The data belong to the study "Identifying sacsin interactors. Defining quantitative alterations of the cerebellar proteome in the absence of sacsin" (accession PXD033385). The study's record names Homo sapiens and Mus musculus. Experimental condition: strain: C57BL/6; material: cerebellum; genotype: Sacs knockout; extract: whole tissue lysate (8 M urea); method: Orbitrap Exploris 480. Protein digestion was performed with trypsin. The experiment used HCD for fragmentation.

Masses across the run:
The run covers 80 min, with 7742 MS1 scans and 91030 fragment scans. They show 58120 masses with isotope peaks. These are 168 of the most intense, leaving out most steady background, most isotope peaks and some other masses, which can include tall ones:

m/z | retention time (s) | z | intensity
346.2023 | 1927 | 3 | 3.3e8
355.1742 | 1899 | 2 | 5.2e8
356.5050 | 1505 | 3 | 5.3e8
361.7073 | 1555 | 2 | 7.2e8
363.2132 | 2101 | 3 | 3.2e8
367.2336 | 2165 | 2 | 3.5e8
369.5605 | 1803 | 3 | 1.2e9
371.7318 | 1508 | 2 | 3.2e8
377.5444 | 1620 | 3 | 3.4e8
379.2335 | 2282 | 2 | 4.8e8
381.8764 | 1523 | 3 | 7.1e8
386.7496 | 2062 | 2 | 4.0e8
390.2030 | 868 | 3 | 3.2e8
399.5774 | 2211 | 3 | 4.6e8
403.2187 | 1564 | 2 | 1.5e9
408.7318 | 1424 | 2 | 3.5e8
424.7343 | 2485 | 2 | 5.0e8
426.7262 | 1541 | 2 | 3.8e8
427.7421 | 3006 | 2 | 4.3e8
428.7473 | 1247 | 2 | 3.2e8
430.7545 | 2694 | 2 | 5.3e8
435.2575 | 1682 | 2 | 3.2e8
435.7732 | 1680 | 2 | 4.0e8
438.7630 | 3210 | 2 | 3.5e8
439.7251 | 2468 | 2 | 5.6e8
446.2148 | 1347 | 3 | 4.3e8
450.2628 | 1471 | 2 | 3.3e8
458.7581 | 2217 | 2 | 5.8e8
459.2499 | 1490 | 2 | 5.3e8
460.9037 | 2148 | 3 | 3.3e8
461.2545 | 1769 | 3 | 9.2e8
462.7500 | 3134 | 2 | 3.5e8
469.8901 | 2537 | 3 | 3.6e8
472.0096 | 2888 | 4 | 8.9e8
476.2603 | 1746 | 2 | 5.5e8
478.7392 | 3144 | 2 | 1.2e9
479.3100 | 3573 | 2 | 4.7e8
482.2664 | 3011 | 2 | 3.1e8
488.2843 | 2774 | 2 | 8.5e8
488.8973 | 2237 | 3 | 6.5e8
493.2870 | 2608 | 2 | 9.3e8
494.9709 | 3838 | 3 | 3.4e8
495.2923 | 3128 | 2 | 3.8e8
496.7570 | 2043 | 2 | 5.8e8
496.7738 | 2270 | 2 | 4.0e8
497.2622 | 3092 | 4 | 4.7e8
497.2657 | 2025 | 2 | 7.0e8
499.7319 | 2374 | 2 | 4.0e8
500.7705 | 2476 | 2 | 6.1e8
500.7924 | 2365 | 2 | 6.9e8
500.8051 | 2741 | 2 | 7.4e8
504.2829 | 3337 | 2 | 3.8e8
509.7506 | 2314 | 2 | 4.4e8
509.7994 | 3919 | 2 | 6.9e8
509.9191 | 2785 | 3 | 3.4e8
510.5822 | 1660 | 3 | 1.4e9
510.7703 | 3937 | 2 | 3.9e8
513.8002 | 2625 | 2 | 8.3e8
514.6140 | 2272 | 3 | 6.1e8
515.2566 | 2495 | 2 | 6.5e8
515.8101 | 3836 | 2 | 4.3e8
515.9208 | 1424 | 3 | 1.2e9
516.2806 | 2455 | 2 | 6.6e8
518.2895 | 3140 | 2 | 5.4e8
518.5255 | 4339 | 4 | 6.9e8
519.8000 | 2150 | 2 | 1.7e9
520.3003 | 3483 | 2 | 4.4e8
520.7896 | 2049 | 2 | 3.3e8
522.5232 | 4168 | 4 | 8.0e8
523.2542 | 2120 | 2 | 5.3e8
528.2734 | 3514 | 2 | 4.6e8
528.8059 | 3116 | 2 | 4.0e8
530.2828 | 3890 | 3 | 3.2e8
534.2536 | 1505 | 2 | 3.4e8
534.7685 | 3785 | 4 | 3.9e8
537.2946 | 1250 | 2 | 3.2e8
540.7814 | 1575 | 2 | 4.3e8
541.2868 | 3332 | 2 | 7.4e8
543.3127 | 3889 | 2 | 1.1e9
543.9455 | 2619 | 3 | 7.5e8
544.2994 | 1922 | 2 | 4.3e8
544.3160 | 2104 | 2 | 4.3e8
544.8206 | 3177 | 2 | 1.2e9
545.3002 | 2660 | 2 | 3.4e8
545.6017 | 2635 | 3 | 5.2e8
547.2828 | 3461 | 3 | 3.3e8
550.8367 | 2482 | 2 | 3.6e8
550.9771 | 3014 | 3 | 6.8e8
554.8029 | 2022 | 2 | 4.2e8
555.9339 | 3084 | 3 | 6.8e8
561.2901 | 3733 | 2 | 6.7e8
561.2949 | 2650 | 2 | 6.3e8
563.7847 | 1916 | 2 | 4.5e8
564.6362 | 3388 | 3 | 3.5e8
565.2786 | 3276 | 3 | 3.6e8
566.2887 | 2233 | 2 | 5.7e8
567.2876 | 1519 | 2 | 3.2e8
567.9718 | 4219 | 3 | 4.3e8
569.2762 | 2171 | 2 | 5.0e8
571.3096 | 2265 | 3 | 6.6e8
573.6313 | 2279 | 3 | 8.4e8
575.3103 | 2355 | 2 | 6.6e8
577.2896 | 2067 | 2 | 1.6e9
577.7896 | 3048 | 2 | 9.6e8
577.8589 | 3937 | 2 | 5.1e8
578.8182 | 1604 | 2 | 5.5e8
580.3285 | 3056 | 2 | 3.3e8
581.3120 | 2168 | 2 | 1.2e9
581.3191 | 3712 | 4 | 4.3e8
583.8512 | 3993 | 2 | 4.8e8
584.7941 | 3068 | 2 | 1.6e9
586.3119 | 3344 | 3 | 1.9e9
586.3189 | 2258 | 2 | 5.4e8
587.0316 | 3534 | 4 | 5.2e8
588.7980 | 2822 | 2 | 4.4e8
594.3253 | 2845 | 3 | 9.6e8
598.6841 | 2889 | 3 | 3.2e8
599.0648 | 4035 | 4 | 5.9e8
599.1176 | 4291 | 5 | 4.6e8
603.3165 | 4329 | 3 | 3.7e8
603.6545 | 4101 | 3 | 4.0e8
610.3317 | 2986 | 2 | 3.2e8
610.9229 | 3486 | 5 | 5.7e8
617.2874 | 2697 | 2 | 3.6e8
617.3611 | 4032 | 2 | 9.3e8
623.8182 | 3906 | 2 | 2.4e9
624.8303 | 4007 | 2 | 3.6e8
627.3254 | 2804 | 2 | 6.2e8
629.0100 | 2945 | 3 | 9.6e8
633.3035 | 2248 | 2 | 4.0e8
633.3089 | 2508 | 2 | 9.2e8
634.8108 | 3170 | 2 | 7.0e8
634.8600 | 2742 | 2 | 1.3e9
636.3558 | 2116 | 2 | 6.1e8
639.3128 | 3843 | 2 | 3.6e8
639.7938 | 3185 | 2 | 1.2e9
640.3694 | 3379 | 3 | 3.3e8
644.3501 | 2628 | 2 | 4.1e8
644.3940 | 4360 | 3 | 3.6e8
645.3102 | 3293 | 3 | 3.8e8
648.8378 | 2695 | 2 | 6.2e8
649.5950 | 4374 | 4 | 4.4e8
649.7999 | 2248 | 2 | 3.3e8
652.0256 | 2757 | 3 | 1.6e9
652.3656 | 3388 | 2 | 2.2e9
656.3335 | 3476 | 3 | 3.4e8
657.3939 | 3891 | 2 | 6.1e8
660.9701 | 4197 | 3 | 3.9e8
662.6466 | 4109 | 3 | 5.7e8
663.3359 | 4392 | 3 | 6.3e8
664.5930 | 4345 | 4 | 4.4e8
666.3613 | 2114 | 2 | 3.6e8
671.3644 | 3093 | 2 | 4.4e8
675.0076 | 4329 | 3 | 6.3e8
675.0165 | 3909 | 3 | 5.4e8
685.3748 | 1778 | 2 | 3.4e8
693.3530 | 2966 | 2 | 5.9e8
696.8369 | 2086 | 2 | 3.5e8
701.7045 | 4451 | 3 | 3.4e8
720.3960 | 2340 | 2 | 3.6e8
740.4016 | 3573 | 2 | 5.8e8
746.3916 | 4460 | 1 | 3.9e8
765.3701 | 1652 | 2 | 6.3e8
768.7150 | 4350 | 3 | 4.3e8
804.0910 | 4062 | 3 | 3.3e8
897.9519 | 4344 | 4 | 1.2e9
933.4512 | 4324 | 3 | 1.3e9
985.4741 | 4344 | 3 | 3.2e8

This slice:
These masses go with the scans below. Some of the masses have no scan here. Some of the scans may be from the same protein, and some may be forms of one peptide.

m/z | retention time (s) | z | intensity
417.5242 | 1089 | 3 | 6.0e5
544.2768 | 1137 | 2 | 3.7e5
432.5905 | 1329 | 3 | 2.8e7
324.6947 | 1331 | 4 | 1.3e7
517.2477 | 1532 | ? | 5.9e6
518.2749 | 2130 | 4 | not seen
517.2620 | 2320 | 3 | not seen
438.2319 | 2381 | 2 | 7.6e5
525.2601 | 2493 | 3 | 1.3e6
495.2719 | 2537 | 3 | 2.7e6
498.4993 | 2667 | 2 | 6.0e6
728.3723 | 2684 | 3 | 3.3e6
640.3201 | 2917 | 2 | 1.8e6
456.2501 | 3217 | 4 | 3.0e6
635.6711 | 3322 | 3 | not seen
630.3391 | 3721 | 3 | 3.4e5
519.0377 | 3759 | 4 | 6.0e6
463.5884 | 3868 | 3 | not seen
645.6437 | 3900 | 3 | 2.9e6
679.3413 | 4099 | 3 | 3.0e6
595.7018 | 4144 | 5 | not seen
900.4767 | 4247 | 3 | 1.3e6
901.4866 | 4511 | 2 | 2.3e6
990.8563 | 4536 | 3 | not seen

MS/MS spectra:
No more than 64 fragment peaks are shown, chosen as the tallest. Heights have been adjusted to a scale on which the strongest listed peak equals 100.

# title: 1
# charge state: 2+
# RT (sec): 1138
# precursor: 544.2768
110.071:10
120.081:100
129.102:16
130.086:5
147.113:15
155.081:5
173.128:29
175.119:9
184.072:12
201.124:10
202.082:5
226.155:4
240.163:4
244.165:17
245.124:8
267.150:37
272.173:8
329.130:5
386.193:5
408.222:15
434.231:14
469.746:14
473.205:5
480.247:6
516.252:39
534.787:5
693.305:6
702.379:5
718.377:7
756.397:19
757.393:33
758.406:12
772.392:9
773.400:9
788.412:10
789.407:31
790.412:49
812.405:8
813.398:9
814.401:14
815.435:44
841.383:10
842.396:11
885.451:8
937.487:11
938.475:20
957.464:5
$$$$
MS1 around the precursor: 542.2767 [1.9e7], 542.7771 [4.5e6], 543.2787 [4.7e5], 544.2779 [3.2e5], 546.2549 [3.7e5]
Peaks accounted for: [(175.119, "y1"), (434.231, "y4"), (718.377, "y7"), (815.435, "y8"), (408.222, "y8^2"), (202.082, "b3"), (184.072, "b3-H2O")]
Match: GSGAPGNLASTR
Confidence: 0.99

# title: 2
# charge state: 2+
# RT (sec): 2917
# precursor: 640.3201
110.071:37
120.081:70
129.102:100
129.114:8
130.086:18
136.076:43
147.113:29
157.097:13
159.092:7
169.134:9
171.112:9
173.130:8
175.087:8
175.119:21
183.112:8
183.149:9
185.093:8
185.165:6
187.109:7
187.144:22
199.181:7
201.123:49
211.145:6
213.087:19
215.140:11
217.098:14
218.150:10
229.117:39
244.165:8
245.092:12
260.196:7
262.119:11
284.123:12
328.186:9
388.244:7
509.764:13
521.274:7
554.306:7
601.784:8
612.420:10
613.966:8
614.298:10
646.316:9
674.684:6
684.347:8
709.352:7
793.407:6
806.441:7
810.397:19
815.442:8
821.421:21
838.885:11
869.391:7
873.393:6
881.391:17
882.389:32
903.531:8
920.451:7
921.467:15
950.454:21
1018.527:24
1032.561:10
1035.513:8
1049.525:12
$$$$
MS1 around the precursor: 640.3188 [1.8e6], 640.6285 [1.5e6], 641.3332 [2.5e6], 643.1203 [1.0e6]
Peaks accounted for: [(147.113, "y1"), (218.150, "y2"), (521.274, "y4"), (806.441, "y7"), (921.467, "y8"), (1018.527, "y9"), (509.764, "y9^2"), (262.119, "b2"), (129.102, "y1-H2O"), (130.086, "y1-NH3"), (201.123, "y2-NH3"), (245.092, "b2-NH3"), (284.123, "internal-PDA"), (120.081, "Imm-F"), (159.092, "Imm-W")]
Match: FNPDATIW(ox)TAK
Confidence: 0.75

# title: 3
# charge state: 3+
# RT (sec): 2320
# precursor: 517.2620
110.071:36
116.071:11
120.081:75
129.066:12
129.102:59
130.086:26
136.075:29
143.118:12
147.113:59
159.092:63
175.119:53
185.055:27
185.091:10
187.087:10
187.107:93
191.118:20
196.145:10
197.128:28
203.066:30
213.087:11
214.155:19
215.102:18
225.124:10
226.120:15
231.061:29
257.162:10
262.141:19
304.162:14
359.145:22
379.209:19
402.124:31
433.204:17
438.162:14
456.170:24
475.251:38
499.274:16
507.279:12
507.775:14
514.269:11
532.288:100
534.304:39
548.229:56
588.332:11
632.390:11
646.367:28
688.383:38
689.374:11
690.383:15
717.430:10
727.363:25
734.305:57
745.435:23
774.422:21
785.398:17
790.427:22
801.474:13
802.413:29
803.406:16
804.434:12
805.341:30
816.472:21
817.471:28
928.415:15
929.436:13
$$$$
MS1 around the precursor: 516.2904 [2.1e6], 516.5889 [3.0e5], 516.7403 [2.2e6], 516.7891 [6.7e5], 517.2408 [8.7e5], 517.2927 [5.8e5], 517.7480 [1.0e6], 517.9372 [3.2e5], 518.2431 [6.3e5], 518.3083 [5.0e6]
Peaks accounted for: [(175.119, "y1"), (304.162, "y2"), (433.204, "y3"), (548.229, "y4"), (734.305, "y5"), (805.341, "y6"), (379.209, "b3"), (646.367, "b6"), (745.435, "b7"), (816.472, "b8"), (359.145, "y5-NH3^2"), (225.124, "b2-NH3"), (214.155, "a2"), (110.071, "Imm-H"), (159.092, "Imm-W")]
Match: LQHPLGVAWDEER
Confidence: 0.99

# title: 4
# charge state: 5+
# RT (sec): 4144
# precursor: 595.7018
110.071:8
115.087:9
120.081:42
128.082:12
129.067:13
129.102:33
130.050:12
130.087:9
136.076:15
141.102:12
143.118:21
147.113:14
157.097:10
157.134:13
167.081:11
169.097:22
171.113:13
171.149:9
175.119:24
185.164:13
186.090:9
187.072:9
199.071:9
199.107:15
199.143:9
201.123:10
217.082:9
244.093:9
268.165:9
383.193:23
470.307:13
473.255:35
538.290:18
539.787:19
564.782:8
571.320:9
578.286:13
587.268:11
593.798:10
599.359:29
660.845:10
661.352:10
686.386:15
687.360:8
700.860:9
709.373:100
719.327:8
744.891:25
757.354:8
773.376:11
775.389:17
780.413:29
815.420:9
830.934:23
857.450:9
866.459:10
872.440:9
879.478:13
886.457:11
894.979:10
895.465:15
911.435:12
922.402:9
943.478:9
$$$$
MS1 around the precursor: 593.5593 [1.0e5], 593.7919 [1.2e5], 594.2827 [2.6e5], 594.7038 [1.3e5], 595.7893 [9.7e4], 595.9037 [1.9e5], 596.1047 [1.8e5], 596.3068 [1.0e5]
Peaks accounted for: [(175.119, "y1"), (539.787, "y9^2"), (660.845, "y11^2"), (709.373, "y12^2"), (473.255, "y12^3"), (744.891, "y13^2"), (780.413, "y14^2"), (830.934, "y15^2"), (866.459, "y16^2"), (894.979, "y17^2"), (470.307, "b4"), (599.359, "b5"), (686.386, "b6"), (815.420, "b7"), (872.440, "b8"), (943.478, "b9"), (593.798, "b11^2"), (661.352, "y5-NH3"), (700.860, "y12-NH3^2"), (857.450, "y16-H2O^2"), (886.457, "y17-NH3^2"), (129.067, "internal-GA"), (141.102, "internal-AP-CO"), (169.097, "internal-AP"), (187.072, "internal-EG"), (199.071, "internal-ES-H2O"), (201.123, "internal-LS"), (217.082, "internal-ES"), (244.093, "internal-NE"), (120.081, "Imm-F")]
Match: RLSLESEGANEGATAAPELSALEEAFRR
Confidence: 0.99

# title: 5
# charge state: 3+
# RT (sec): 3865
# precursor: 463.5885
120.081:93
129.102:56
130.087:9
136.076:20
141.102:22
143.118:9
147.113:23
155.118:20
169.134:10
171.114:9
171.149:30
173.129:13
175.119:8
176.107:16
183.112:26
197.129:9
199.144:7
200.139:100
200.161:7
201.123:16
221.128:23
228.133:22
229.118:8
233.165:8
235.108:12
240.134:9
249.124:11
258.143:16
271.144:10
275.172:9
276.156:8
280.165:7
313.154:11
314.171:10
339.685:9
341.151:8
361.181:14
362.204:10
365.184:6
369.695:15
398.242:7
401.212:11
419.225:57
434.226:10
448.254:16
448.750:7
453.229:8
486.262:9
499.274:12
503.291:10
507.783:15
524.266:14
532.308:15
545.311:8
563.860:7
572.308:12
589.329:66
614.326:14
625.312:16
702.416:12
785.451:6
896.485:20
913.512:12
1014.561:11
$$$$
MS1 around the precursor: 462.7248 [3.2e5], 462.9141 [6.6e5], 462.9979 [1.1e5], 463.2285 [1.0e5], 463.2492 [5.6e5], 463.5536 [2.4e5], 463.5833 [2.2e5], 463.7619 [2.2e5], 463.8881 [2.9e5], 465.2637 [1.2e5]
Peaks accounted for: [(147.113, "y1"), (275.172, "y2"), (362.204, "y3"), (419.225, "y4"), (532.308, "y5"), (589.329, "y6"), (702.416, "y7"), (785.451, "y8"), (913.512, "y9"), (1014.561, "y10"), (507.783, "y10^2"), (228.133, "b2"), (129.102, "y1-H2O"), (130.087, "y1-NH3"), (258.143, "y2-NH3"), (401.212, "y4-H2O"), (572.308, "y6-NH3"), (896.485, "y9-NH3"), (448.254, "y9-H2O^2"), (448.750, "y9-NH3^2"), (499.274, "y10-NH3^2"), (200.139, "a2"), (143.118, "internal-LG-CO"), (169.134, "internal-T(-h2o)L-CO"), (171.114, "internal-LG"), (197.129, "internal-T(-h2o)L"), (221.128, "internal-FT-CO"), (249.124, "internal-FT"), (120.081, "Imm-F")]
Match: NLFTQT(-h2o)LGLGSQK
Confidence: 0.85

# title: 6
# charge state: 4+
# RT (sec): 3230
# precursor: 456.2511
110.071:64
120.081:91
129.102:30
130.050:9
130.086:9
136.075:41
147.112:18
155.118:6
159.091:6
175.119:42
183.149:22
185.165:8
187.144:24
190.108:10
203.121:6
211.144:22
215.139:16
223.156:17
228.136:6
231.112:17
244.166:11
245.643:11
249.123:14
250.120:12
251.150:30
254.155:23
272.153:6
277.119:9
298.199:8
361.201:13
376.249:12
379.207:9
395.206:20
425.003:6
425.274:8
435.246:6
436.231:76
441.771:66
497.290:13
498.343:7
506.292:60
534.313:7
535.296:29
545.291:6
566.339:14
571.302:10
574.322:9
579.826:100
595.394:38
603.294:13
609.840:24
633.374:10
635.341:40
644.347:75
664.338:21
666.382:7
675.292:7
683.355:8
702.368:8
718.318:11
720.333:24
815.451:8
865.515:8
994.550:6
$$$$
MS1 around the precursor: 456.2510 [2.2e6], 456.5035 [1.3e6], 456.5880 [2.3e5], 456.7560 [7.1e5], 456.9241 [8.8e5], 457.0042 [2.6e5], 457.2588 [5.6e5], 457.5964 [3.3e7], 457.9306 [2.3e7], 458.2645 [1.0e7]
Peaks accounted for: [(175.119, "y1"), (498.343, "y4"), (595.394, "y5"), (298.199, "y5^2"), (376.249, "y6^2"), (441.771, "y7^2"), (506.292, "y8^2"), (579.826, "y9^2"), (644.347, "y10^2"), (251.150, "b2"), (379.207, "b3"), (190.108, "b3^2"), (436.231, "b4"), (535.296, "b5"), (664.338, "b6"), (865.515, "y7-NH3"), (994.550, "y8-NH3"), (497.290, "y8-H2O^2"), (635.341, "y10-H2O^2"), (361.201, "b3-H2O"), (223.156, "a2"), (183.149, "internal-PL-CO"), (211.144, "internal-PL"), (249.123, "internal-EF-CO"), (277.119, "internal-EF"), (110.071, "Imm-H"), (120.081, "Imm-F")]
Match: HLQGVEFEMRPPLLR
Confidence: 0.99

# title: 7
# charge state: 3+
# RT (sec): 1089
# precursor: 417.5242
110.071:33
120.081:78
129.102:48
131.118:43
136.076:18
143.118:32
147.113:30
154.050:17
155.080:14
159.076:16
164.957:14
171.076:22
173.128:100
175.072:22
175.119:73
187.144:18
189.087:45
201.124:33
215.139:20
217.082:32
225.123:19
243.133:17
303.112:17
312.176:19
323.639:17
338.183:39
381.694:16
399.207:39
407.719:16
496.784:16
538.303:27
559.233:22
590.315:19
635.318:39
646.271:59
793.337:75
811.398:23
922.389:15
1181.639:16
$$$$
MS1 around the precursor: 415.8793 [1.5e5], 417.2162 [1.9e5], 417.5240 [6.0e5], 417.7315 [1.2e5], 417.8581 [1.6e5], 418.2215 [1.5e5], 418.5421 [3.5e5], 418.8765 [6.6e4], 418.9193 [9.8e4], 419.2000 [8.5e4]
Peaks accounted for: [(175.119, "y1"), (312.176, "y2"), (399.207, "y3"), (559.233, "y4"), (646.271, "y5"), (323.639, "y5^2"), (793.337, "y6"), (922.389, "y7"), (225.123, "b2-NH3"), (110.071, "Imm-H"), (120.081, "Imm-F")]
Match: LQSEFSC(cam)SHR
Confidence: 0.99

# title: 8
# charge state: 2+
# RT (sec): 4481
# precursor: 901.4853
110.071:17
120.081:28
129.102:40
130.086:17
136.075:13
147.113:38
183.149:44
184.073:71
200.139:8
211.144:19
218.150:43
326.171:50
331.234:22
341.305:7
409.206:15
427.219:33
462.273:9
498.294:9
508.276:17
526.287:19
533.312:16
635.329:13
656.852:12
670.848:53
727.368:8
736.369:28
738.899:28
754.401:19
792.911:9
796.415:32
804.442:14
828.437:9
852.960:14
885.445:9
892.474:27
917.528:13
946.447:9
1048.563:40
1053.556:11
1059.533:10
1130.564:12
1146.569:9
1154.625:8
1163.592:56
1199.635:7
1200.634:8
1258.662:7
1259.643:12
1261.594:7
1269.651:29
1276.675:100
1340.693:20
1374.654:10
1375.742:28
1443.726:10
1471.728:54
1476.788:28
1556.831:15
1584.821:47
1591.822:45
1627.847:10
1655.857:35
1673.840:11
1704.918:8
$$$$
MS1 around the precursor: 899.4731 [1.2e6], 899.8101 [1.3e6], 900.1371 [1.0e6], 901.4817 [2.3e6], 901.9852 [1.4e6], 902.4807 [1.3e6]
Peaks accounted for: [(147.113, "y1"), (218.150, "y2"), (331.234, "y3"), (462.273, "y4"), (533.312, "y5"), (804.442, "y7"), (917.528, "y8"), (1048.563, "y9"), (1163.592, "y10"), (1276.675, "y11"), (1375.742, "y12"), (1476.788, "y13"), (738.899, "y13^2"), (1591.822, "y14"), (796.415, "y14^2"), (1704.918, "y15"), (852.960, "y15^2"), (211.144, "b2"), (326.171, "b3"), (427.219, "b4"), (526.287, "b5"), (754.401, "b7"), (885.445, "b8"), (1154.625, "b10"), (1269.651, "b11"), (635.329, "b11^2"), (1340.693, "b12"), (670.848, "b12^2"), (1471.728, "b13"), (736.369, "b13^2"), (1584.821, "b14"), (792.911, "b14^2"), (1655.857, "b15"), (828.437, "b15^2"), (129.102, "y1-H2O"), (130.086, "y1-NH3"), (200.139, "y2-H2O"), (1146.569, "y10-NH3"), (1258.662, "y11-H2O"), (1259.643, "y11-NH3"), (409.206, "b4-H2O"), (508.276, "b5-H2O"), (727.368, "b13-H2O^2"), (183.149, "a2"), (498.294, "a5"), (1443.726, "a13"), (1627.847, "a15"), (892.474, "parent-H2O^2")]
Match: PLDTVLDMLRDAMLAK
Confidence: 0.90

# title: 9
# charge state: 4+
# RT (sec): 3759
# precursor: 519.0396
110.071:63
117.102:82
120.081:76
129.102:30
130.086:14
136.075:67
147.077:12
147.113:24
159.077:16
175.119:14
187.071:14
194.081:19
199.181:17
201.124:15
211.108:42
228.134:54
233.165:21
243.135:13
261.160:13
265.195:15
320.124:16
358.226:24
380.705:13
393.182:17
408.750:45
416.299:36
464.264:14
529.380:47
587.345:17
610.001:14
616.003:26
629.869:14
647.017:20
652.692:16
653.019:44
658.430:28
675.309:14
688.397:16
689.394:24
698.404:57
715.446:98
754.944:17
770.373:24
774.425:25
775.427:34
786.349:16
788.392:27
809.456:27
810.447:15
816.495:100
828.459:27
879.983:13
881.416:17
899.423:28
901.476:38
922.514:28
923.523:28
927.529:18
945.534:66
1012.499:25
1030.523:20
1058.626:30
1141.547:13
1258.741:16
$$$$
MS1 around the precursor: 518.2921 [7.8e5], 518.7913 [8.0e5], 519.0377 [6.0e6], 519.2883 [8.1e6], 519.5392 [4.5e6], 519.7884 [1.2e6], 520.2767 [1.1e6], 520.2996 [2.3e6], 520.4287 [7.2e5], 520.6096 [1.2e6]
Peaks accounted for: [(147.113, "y1"), (416.299, "y3"), (529.380, "y4"), (265.195, "y4^2"), (658.430, "y5"), (715.446, "y6"), (358.226, "y6^2"), (816.495, "y7"), (408.750, "y7^2"), (945.534, "y8"), (1058.626, "y9"), (1258.741, "y11"), (629.869, "y11^2"), (698.404, "y12^2"), (754.944, "y13^2"), (879.983, "y15^2"), (923.523, "y16^2"), (616.003, "y16^3"), (228.134, "b2"), (129.102, "y1-H2O"), (130.086, "y1-NH3"), (927.529, "y8-H2O"), (464.264, "y8-H2O^2"), (689.394, "y12-H2O^2"), (211.108, "b2-NH3"), (159.077, "internal-TG"), (187.071, "internal-GE"), (201.124, "internal-SL"), (243.135, "internal-LE"), (110.071, "Imm-H"), (136.075, "Imm-Y")]
Match: VQSSYLHSLLETGELLRK
Confidence: 0.99

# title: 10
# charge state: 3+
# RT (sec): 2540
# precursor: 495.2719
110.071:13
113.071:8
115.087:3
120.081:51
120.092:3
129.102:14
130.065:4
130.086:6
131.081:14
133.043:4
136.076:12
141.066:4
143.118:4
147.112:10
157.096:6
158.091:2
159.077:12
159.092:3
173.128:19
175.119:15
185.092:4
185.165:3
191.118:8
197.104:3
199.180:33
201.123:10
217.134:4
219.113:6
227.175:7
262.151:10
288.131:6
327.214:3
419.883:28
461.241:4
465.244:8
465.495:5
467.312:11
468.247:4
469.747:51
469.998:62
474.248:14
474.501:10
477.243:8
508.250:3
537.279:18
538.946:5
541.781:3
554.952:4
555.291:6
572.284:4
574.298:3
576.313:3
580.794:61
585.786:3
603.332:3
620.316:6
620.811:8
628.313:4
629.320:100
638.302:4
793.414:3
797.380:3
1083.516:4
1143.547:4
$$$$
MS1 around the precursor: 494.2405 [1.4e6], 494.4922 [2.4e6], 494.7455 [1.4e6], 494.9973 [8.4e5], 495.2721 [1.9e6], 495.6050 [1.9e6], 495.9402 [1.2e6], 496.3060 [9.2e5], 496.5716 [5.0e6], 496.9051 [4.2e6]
Peaks accounted for: [(175.119, "y1"), (537.279, "y9^2"), (580.794, "y10^2"), (629.320, "y11^2"), (419.883, "y11^3"), (227.175, "b2"), (158.091, "y1-NH3"), (1143.547, "y10-NH3"), (572.284, "y10-NH3^2"), (620.316, "y11-H2O^2"), (620.811, "y11-NH3^2"), (199.180, "a2"), (159.092, "Imm-W")]
Match: LIPSGAGREWLER
Confidence: 0.90

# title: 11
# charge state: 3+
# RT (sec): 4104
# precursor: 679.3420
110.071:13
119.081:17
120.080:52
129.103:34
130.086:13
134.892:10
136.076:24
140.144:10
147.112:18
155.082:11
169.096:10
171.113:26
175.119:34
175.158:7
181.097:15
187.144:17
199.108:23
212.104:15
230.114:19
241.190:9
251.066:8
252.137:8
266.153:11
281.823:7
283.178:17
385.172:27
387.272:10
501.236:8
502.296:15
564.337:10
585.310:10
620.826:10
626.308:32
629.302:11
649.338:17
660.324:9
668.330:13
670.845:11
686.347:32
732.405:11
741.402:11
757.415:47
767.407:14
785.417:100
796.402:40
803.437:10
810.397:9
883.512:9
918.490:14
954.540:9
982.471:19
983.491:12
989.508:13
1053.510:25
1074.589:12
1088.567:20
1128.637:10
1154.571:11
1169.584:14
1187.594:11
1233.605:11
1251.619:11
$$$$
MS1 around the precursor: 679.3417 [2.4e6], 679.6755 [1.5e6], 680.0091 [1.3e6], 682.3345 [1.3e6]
Peaks accounted for: [(175.119, "y1"), (387.272, "y3"), (502.296, "y4"), (649.338, "y5"), (796.402, "y6"), (982.471, "y8"), (1053.510, "y9"), (1154.571, "y10"), (1251.619, "y11"), (626.308, "y11^2"), (585.310, "b5"), (686.347, "b6"), (785.417, "b7"), (1169.584, "b11"), (732.405, "y6-CH4SO"), (989.508, "y9-CH4SO"), (1233.605, "y11-H2O"), (668.330, "b6-H2O"), (767.407, "b7-H2O"), (171.113, "internal-PT-CO"), (181.097, "internal-PT-H2O"), (199.108, "internal-PT"), (385.172, "internal-PTAD"), (120.080, "Imm-F")]
Match: EGRIETVPTADAFM(ox)DLVR
Confidence: 0.99

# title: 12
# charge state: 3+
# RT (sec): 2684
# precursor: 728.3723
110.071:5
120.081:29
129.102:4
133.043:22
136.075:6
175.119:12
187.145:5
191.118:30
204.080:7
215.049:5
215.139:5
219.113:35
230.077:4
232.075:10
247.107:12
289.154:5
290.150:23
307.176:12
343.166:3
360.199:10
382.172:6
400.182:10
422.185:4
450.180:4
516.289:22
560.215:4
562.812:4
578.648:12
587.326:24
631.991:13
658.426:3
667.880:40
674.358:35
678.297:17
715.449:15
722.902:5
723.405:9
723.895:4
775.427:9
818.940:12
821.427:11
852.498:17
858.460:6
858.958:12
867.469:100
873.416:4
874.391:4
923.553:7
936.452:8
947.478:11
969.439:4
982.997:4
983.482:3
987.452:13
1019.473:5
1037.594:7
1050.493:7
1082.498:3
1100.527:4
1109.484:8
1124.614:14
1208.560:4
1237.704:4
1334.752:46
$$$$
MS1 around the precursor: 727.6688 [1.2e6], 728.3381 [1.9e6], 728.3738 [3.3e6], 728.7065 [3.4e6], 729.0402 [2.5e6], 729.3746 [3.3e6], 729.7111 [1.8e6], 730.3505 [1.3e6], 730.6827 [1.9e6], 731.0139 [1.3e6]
Peaks accounted for: [(175.119, "y1"), (658.426, "y6"), (715.449, "y7"), (852.498, "y8"), (923.553, "y9"), (1037.594, "y10"), (1124.614, "y11"), (562.812, "y11^2"), (1237.704, "y12"), (1334.752, "y13"), (667.880, "y13^2"), (775.427, "y15^2"), (818.940, "y16^2"), (867.469, "y17^2"), (947.478, "y18^2"), (631.991, "y18^3"), (982.997, "y19^2"), (219.113, "b2"), (290.150, "b3"), (450.180, "b4"), (722.902, "y14-H2O^2"), (723.405, "y14-NH3^2"), (858.460, "y17-H2O^2"), (858.958, "y17-NH3^2"), (191.118, "a2"), (422.185, "a4"), (204.080, "internal-AC(cam)-CO"), (232.075, "internal-AC(cam)"), (400.182, "internal-PSSQ"), (110.071, "Imm-H"), (120.081, "Imm-F"), (133.043, "Imm-C(cam)")]
Match: AFAC(cam)PSSQPLSNAHGTGLVIR
Confidence: 0.99

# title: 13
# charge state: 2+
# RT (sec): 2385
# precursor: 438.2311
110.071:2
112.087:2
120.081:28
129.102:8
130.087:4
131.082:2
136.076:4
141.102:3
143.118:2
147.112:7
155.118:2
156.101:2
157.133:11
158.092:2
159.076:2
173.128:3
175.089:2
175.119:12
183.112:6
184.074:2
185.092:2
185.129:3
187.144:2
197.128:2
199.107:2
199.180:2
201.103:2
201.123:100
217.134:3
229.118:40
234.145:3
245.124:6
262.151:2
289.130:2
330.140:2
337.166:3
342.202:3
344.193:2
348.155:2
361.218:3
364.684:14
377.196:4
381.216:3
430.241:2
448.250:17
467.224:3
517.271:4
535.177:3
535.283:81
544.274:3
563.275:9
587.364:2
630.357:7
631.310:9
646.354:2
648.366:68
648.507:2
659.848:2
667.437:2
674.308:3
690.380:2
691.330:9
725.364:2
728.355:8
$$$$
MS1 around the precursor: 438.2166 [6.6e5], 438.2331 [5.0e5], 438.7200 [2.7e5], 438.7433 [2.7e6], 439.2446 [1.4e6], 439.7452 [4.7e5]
Peaks accounted for: [(175.119, "y1"), (377.196, "y3"), (563.275, "y4"), (691.330, "y5"), (185.129, "b2"), (158.092, "y1-NH3"), (289.130, "y2-NH3"), (674.308, "y5-NH3"), (157.133, "a2"), (112.087, "Imm-R-NH3")]
Match: ALQWAMR
Confidence: 0.90

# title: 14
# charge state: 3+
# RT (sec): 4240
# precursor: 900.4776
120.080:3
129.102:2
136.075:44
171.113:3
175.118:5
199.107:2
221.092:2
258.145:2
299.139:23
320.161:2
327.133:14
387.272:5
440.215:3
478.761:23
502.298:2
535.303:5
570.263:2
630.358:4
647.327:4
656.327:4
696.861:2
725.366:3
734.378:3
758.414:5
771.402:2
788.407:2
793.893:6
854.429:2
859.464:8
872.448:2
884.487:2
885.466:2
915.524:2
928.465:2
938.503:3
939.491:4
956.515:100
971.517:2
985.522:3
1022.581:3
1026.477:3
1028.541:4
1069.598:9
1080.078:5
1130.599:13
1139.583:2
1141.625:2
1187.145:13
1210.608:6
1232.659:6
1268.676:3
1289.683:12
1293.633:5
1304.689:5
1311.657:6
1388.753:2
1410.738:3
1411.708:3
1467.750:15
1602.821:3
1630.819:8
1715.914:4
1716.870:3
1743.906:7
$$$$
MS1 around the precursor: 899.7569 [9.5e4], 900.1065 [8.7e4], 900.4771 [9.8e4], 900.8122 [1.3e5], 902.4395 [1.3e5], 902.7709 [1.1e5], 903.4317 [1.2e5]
Peaks accounted for: [(175.118, "y1"), (387.272, "y3"), (502.298, "y4"), (630.358, "y5"), (758.414, "y6"), (859.464, "y7"), (956.515, "y8"), (478.761, "y8^2"), (1069.598, "y9"), (535.303, "y9^2"), (1232.659, "y10"), (1289.683, "y11"), (1388.753, "y12"), (915.524, "y16^2"), (1080.078, "y19^2"), (1130.599, "y20^2"), (1187.145, "y21^2"), (1268.676, "y22^2"), (327.133, "b2"), (440.215, "b3"), (1026.477, "b8"), (1139.583, "b9"), (1210.608, "b10"), (1311.657, "b11"), (656.327, "b11^2"), (1410.738, "b12"), (1467.750, "b13"), (734.378, "b13^2"), (1630.819, "b14"), (1743.906, "b15"), (872.448, "b15^2"), (938.503, "y8-H2O"), (939.491, "y8-NH3"), (1293.633, "b11-H2O"), (647.327, "b11-H2O^2"), (696.861, "b12-H2O^2"), (725.366, "b13-H2O^2"), (299.139, "a2"), (1602.821, "a14"), (171.113, "internal-PT-CO"), (199.107, "internal-PT"), (221.092, "internal-GY"), (258.145, "internal-TVG"), (320.161, "internal-VGY"), (136.075, "Imm-Y")]
Match: YYLTDVDRIATVGYLPTQQDVLR
Confidence: 0.90

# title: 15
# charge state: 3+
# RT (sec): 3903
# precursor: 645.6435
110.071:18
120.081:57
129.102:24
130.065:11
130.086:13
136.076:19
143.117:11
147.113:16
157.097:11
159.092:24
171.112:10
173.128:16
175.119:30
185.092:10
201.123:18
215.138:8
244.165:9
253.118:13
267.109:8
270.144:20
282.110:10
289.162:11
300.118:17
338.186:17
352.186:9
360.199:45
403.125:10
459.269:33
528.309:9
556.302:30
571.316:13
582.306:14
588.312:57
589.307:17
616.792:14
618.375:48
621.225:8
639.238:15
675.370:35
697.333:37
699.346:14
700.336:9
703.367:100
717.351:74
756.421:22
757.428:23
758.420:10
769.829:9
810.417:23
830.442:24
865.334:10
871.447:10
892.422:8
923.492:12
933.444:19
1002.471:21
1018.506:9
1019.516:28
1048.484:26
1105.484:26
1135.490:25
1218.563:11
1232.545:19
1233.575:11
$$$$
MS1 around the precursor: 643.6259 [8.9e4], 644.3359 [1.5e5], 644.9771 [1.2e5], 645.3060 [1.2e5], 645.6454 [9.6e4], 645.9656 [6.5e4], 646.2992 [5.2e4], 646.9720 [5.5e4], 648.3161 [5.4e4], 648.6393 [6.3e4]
Peaks accounted for: [(175.119, "y1"), (289.162, "y2"), (360.199, "y3"), (459.269, "y4"), (588.312, "y5"), (717.351, "y6"), (830.442, "y7"), (933.444, "y8"), (1048.484, "y9"), (1135.490, "y10"), (1232.545, "y11"), (616.792, "y11^2"), (556.302, "b5"), (703.367, "b6"), (352.186, "b6^2"), (1002.471, "b9"), (1105.484, "b10"), (1218.563, "b11"), (699.346, "y6-H2O"), (700.336, "y6-NH3"), (270.144, "b5-NH3^2"), (675.370, "a6"), (129.102, "internal-VG-CO"), (143.117, "internal-VA-CO"), (157.097, "internal-VG"), (171.112, "internal-VA"), (185.092, "internal-PS"), (282.110, "internal-PSD-H2O"), (300.118, "internal-PSD"), (403.125, "internal-PSDC"), (120.081, "Imm-F"), (159.092, "Imm-W")]
Match: GRVGWFPSDCLEEVANR
Confidence: 0.99

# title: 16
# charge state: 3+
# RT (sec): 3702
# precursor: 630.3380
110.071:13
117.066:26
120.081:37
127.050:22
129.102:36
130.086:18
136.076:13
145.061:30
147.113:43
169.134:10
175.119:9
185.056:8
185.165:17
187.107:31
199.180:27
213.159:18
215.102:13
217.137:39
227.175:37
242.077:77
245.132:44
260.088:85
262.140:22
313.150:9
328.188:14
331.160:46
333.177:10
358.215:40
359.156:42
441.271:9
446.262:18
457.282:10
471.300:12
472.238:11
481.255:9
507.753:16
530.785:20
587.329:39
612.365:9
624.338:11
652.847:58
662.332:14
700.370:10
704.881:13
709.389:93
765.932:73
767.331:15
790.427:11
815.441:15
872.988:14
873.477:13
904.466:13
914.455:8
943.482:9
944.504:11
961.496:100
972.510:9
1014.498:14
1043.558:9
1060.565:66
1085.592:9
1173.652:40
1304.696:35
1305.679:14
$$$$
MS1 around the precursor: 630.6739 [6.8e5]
Peaks accounted for: [(147.113, "y1"), (262.140, "y2"), (333.177, "y3"), (446.262, "y4"), (662.332, "y6"), (790.427, "y7"), (904.466, "y8"), (961.496, "y9"), (481.255, "y9^2"), (1060.565, "y10"), (530.785, "y10^2"), (1173.652, "y11"), (587.329, "y11^2"), (1304.696, "y12"), (652.847, "y12^2"), (709.389, "y13^2"), (765.932, "y14^2"), (872.988, "y16^2"), (145.061, "b2"), (260.088, "b3"), (359.156, "b4"), (472.238, "b5"), (129.102, "y1-H2O"), (130.086, "y1-NH3"), (943.482, "y9-H2O"), (127.050, "b2-H2O"), (242.077, "b3-H2O"), (117.066, "a2"), (331.160, "a4"), (624.338, "parent-H2O^3"), (185.165, "internal-VI-CO"), (187.107, "internal-DV-CO"), (199.180, "internal-II-CO"), (213.159, "internal-VI"), (215.102, "internal-DV"), (217.137, "internal-IM-CO"), (227.175, "internal-II"), (245.132, "internal-IM"), (328.188, "internal-DVI"), (358.215, "internal-IIM"), (441.271, "internal-DVII"), (457.282, "internal-VIIM"), (471.300, "internal-IIML")]
Match: GSDVIIMLVGNKTDLADK
Confidence: 0.99

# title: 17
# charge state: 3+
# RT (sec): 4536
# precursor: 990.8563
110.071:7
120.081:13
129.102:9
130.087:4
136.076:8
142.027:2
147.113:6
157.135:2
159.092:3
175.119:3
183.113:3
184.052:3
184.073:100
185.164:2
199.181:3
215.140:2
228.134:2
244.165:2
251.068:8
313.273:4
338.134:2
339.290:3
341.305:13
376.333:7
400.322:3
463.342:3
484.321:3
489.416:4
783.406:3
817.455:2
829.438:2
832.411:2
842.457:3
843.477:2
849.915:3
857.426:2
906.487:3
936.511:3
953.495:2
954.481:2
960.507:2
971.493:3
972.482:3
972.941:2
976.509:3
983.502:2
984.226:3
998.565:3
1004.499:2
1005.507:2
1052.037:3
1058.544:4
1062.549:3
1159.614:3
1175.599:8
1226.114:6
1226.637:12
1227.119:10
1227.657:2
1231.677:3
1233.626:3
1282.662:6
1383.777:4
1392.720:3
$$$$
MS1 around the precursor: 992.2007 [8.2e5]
Peaks accounted for: nothing assigned
Match: unknown

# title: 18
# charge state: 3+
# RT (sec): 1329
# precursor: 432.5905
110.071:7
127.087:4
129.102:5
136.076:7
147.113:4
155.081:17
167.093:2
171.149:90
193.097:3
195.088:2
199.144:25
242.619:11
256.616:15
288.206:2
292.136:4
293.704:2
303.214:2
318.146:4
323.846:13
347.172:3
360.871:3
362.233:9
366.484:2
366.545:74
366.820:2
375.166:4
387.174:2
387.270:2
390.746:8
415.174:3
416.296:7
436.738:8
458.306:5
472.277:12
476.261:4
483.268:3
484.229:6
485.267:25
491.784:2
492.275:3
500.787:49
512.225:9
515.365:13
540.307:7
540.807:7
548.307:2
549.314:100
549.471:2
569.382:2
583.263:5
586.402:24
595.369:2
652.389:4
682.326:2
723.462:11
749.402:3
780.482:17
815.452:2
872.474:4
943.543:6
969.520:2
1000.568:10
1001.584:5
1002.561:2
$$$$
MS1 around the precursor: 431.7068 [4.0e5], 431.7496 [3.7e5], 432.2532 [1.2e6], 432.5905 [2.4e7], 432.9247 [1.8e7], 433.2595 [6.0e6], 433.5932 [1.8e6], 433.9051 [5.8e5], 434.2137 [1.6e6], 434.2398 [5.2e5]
Peaks accounted for: [(147.113, "y1"), (303.214, "y2"), (416.296, "y3"), (515.365, "y4"), (586.402, "y5"), (293.704, "y5^2"), (723.462, "y6"), (362.233, "y6^2"), (780.482, "y7"), (390.746, "y7^2"), (943.543, "y8"), (472.277, "y8^2"), (1000.568, "y9"), (500.787, "y9^2"), (549.314, "y10^2"), (366.545, "y10^3"), (199.144, "b2"), (129.102, "y1-H2O"), (492.275, "y9-NH3^2"), (171.149, "a2"), (127.087, "internal-PG-CO"), (155.081, "internal-PG"), (167.093, "internal-GH-CO"), (195.088, "internal-GH"), (318.146, "internal-PGY"), (375.166, "internal-PGYG"), (415.174, "internal-GYGH"), (512.225, "internal-PGYGH"), (583.263, "internal-PGYGHA"), (110.071, "Imm-H"), (136.076, "Imm-Y")]
Match: VVPGYGHAVLRK
Confidence: 0.99

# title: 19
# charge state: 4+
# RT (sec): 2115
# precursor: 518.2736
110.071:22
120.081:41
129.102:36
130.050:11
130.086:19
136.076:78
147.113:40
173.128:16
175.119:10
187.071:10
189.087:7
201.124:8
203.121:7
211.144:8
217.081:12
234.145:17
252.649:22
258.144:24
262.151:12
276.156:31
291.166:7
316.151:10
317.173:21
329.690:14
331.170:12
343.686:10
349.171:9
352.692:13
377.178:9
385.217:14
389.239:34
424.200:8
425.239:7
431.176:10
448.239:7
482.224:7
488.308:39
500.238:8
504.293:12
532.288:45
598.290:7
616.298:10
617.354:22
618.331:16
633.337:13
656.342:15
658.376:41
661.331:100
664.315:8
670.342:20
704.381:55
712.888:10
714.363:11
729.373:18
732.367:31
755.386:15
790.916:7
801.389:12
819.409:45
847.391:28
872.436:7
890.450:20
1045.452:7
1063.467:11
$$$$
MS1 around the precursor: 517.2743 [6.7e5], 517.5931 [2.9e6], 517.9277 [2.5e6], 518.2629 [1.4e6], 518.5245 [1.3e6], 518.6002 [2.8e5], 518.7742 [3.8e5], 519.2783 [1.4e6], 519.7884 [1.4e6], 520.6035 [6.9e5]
Peaks accounted for: [(175.119, "y1"), (262.151, "y2"), (377.178, "y3"), (618.331, "y6"), (819.409, "y15^2"), (670.342, "b11^2"), (755.386, "b13^2"), (790.916, "b14^2"), (661.331, "b11-H2O^2"), (258.144, "internal-SIG"), (316.151, "internal-IDS"), (136.076, "Imm-Y")]
Match: IYRNLYREGSSIGAIDSR
Confidence: 0.90

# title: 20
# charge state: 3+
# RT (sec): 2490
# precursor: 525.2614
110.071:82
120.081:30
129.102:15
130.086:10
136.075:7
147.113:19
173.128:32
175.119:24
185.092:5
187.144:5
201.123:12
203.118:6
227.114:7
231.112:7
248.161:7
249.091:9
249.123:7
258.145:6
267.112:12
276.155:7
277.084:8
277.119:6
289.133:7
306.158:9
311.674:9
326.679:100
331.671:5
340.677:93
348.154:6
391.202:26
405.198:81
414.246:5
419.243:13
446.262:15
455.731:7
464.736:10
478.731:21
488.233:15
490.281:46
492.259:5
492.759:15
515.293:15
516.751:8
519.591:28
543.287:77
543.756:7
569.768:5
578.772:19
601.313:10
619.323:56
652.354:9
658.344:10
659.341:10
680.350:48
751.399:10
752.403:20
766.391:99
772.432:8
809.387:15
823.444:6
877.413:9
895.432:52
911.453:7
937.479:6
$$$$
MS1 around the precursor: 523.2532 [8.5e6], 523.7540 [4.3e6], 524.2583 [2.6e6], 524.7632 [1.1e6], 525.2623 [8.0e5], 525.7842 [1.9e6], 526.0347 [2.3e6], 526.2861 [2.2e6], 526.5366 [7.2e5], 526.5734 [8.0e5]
Peaks accounted for: [(175.119, "y1"), (306.158, "y2"), (419.243, "y3"), (490.281, "y4"), (258.145, "b2"), (478.731, "b7^2"), (289.133, "y2-NH3"), (601.313, "y5-NH3"), (569.768, "b9-NH3^2"), (519.591, "parent-NH3^3"), (136.075, "Imm-Y")]
Match: KEIMYYQQALMR
Confidence: 0.35
Next best: WQQTPAPTDTEAVK at M+2 (0.30)

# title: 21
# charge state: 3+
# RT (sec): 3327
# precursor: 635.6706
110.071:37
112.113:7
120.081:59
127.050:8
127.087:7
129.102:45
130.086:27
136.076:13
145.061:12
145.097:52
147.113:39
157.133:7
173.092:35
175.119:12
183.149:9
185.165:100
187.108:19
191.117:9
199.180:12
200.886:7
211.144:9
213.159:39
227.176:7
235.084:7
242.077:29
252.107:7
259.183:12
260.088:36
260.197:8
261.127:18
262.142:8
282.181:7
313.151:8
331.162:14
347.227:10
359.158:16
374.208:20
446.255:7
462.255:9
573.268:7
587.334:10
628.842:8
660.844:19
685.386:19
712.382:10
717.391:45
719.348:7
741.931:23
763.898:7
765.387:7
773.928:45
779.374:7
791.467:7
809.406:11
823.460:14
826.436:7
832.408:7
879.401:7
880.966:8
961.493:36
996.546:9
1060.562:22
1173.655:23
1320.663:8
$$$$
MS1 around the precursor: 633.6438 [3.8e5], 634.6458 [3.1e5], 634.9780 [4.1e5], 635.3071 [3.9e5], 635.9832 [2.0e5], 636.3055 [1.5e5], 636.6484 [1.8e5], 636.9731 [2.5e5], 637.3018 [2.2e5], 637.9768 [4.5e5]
Relative to scan 16, the neutral mass is about 16.00 Da heavier. Shared peaks include that scan's b4, y1, y2, y4, y9, y10, y11 and y11^2. Shifted by that mass, divided by the ion's charge: scan 16's y12^2 to 660.844, y13^2 to 717.391, y14^2 to 773.928.
Peaks accounted for: [(147.113, "y1"), (262.142, "y2"), (446.255, "y4"), (961.493, "y9"), (1060.562, "y10"), (1173.655, "y11"), (587.334, "y11^2"), (1320.663, "y12"), (660.844, "y12^2"), (717.391, "y13^2"), (773.928, "y14^2"), (823.460, "y15^2"), (880.966, "y16^2"), (145.061, "b2"), (260.088, "b3"), (359.158, "b4"), (129.102, "y1-H2O"), (130.086, "y1-NH3"), (628.842, "y12-CH4SO^2"), (685.386, "y13-CH4SO^2"), (741.931, "y14-CH4SO^2"), (791.467, "y15-CH4SO^2"), (127.050, "b2-H2O"), (242.077, "b3-H2O"), (331.162, "a4"), (374.208, "internal-IIM(ox)")]
Match: GSDVIIM(ox)LVGNKTDLADK
Confidence: 0.99

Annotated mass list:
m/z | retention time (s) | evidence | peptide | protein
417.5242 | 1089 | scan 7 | LQSEFSC(cam)SHR | Sphkap
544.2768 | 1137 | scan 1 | GSGAPGNLASTR | Shank1
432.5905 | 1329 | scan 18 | VVPGYGHAVLRK | Cs
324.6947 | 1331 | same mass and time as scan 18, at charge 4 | VVPGYGHAVLRK | Cs
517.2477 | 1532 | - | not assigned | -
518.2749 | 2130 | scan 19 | IYRNLYREGSSIGAIDSR | Cs
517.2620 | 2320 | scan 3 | LQHPLGVAWDEER | Nhlrc2
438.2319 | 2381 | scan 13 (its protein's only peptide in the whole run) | ALQWAMR | Rtl8c (rests on one peptide)
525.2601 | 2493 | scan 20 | KEIMYYQQALMR (only a guess) | -
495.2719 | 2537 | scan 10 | LIPSGAGREWLER | Rabac1
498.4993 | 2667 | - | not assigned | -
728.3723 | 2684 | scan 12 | AFAC(cam)PSSQPLSNAHGTGLVIR | Sphkap
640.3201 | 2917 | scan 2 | FNPDATIW(ox)TAK (uncertain) | Shank1, if the peptide is right
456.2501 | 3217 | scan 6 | HLQGVEFEMRPPLLR | Shank1
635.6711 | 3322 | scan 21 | GSDVIIM(ox)LVGNKTDLADK | Rab6b (or a close relative)
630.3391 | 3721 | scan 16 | GSDVIIMLVGNKTDLADK | Rab6b (or a close relative)
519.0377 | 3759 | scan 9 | VQSSYLHSLLETGELLRK | Naa25
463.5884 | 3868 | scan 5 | NLFTQT(-h2o)LGLGSQK | Sirt2
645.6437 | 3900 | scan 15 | GRVGWFPSDCLEEVANR | Shank1
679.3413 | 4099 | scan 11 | EGRIETVPTADAFM(ox)DLVR | Slc1a6
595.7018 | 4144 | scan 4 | RLSLESEGANEGATAAPELSALEEAFRR | Tppp
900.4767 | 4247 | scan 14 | YYLTDVDRIATVGYLPTQQDVLR | Gna11
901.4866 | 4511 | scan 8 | PLDTVLDMLRDAMLAK | Ak1
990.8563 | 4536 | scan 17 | not assigned | -

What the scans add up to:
- Scans 1, 6 and 15: 3 peptides of SH3 and multiple ankyrin repeat domains protein 1 (Shank1, D3YZU1). These scans cover residues 44-55, 598-614 and 1988-2002 of its 2167 residues. Scan 2 may belong here too.
- Scans 7 and 12: 2 peptides of A-kinase anchor protein SPHKAP (Sphkap, Q6NSW3). These scans cover residues 747-767 and 792-801 of its 1687 residues.
- Scans 18 and 19: 2 peptides of Citrate synthase, mitochondrial (Cs, Q9CZU6). These scans cover residues 216-233 and 341-352 of its 464 residues.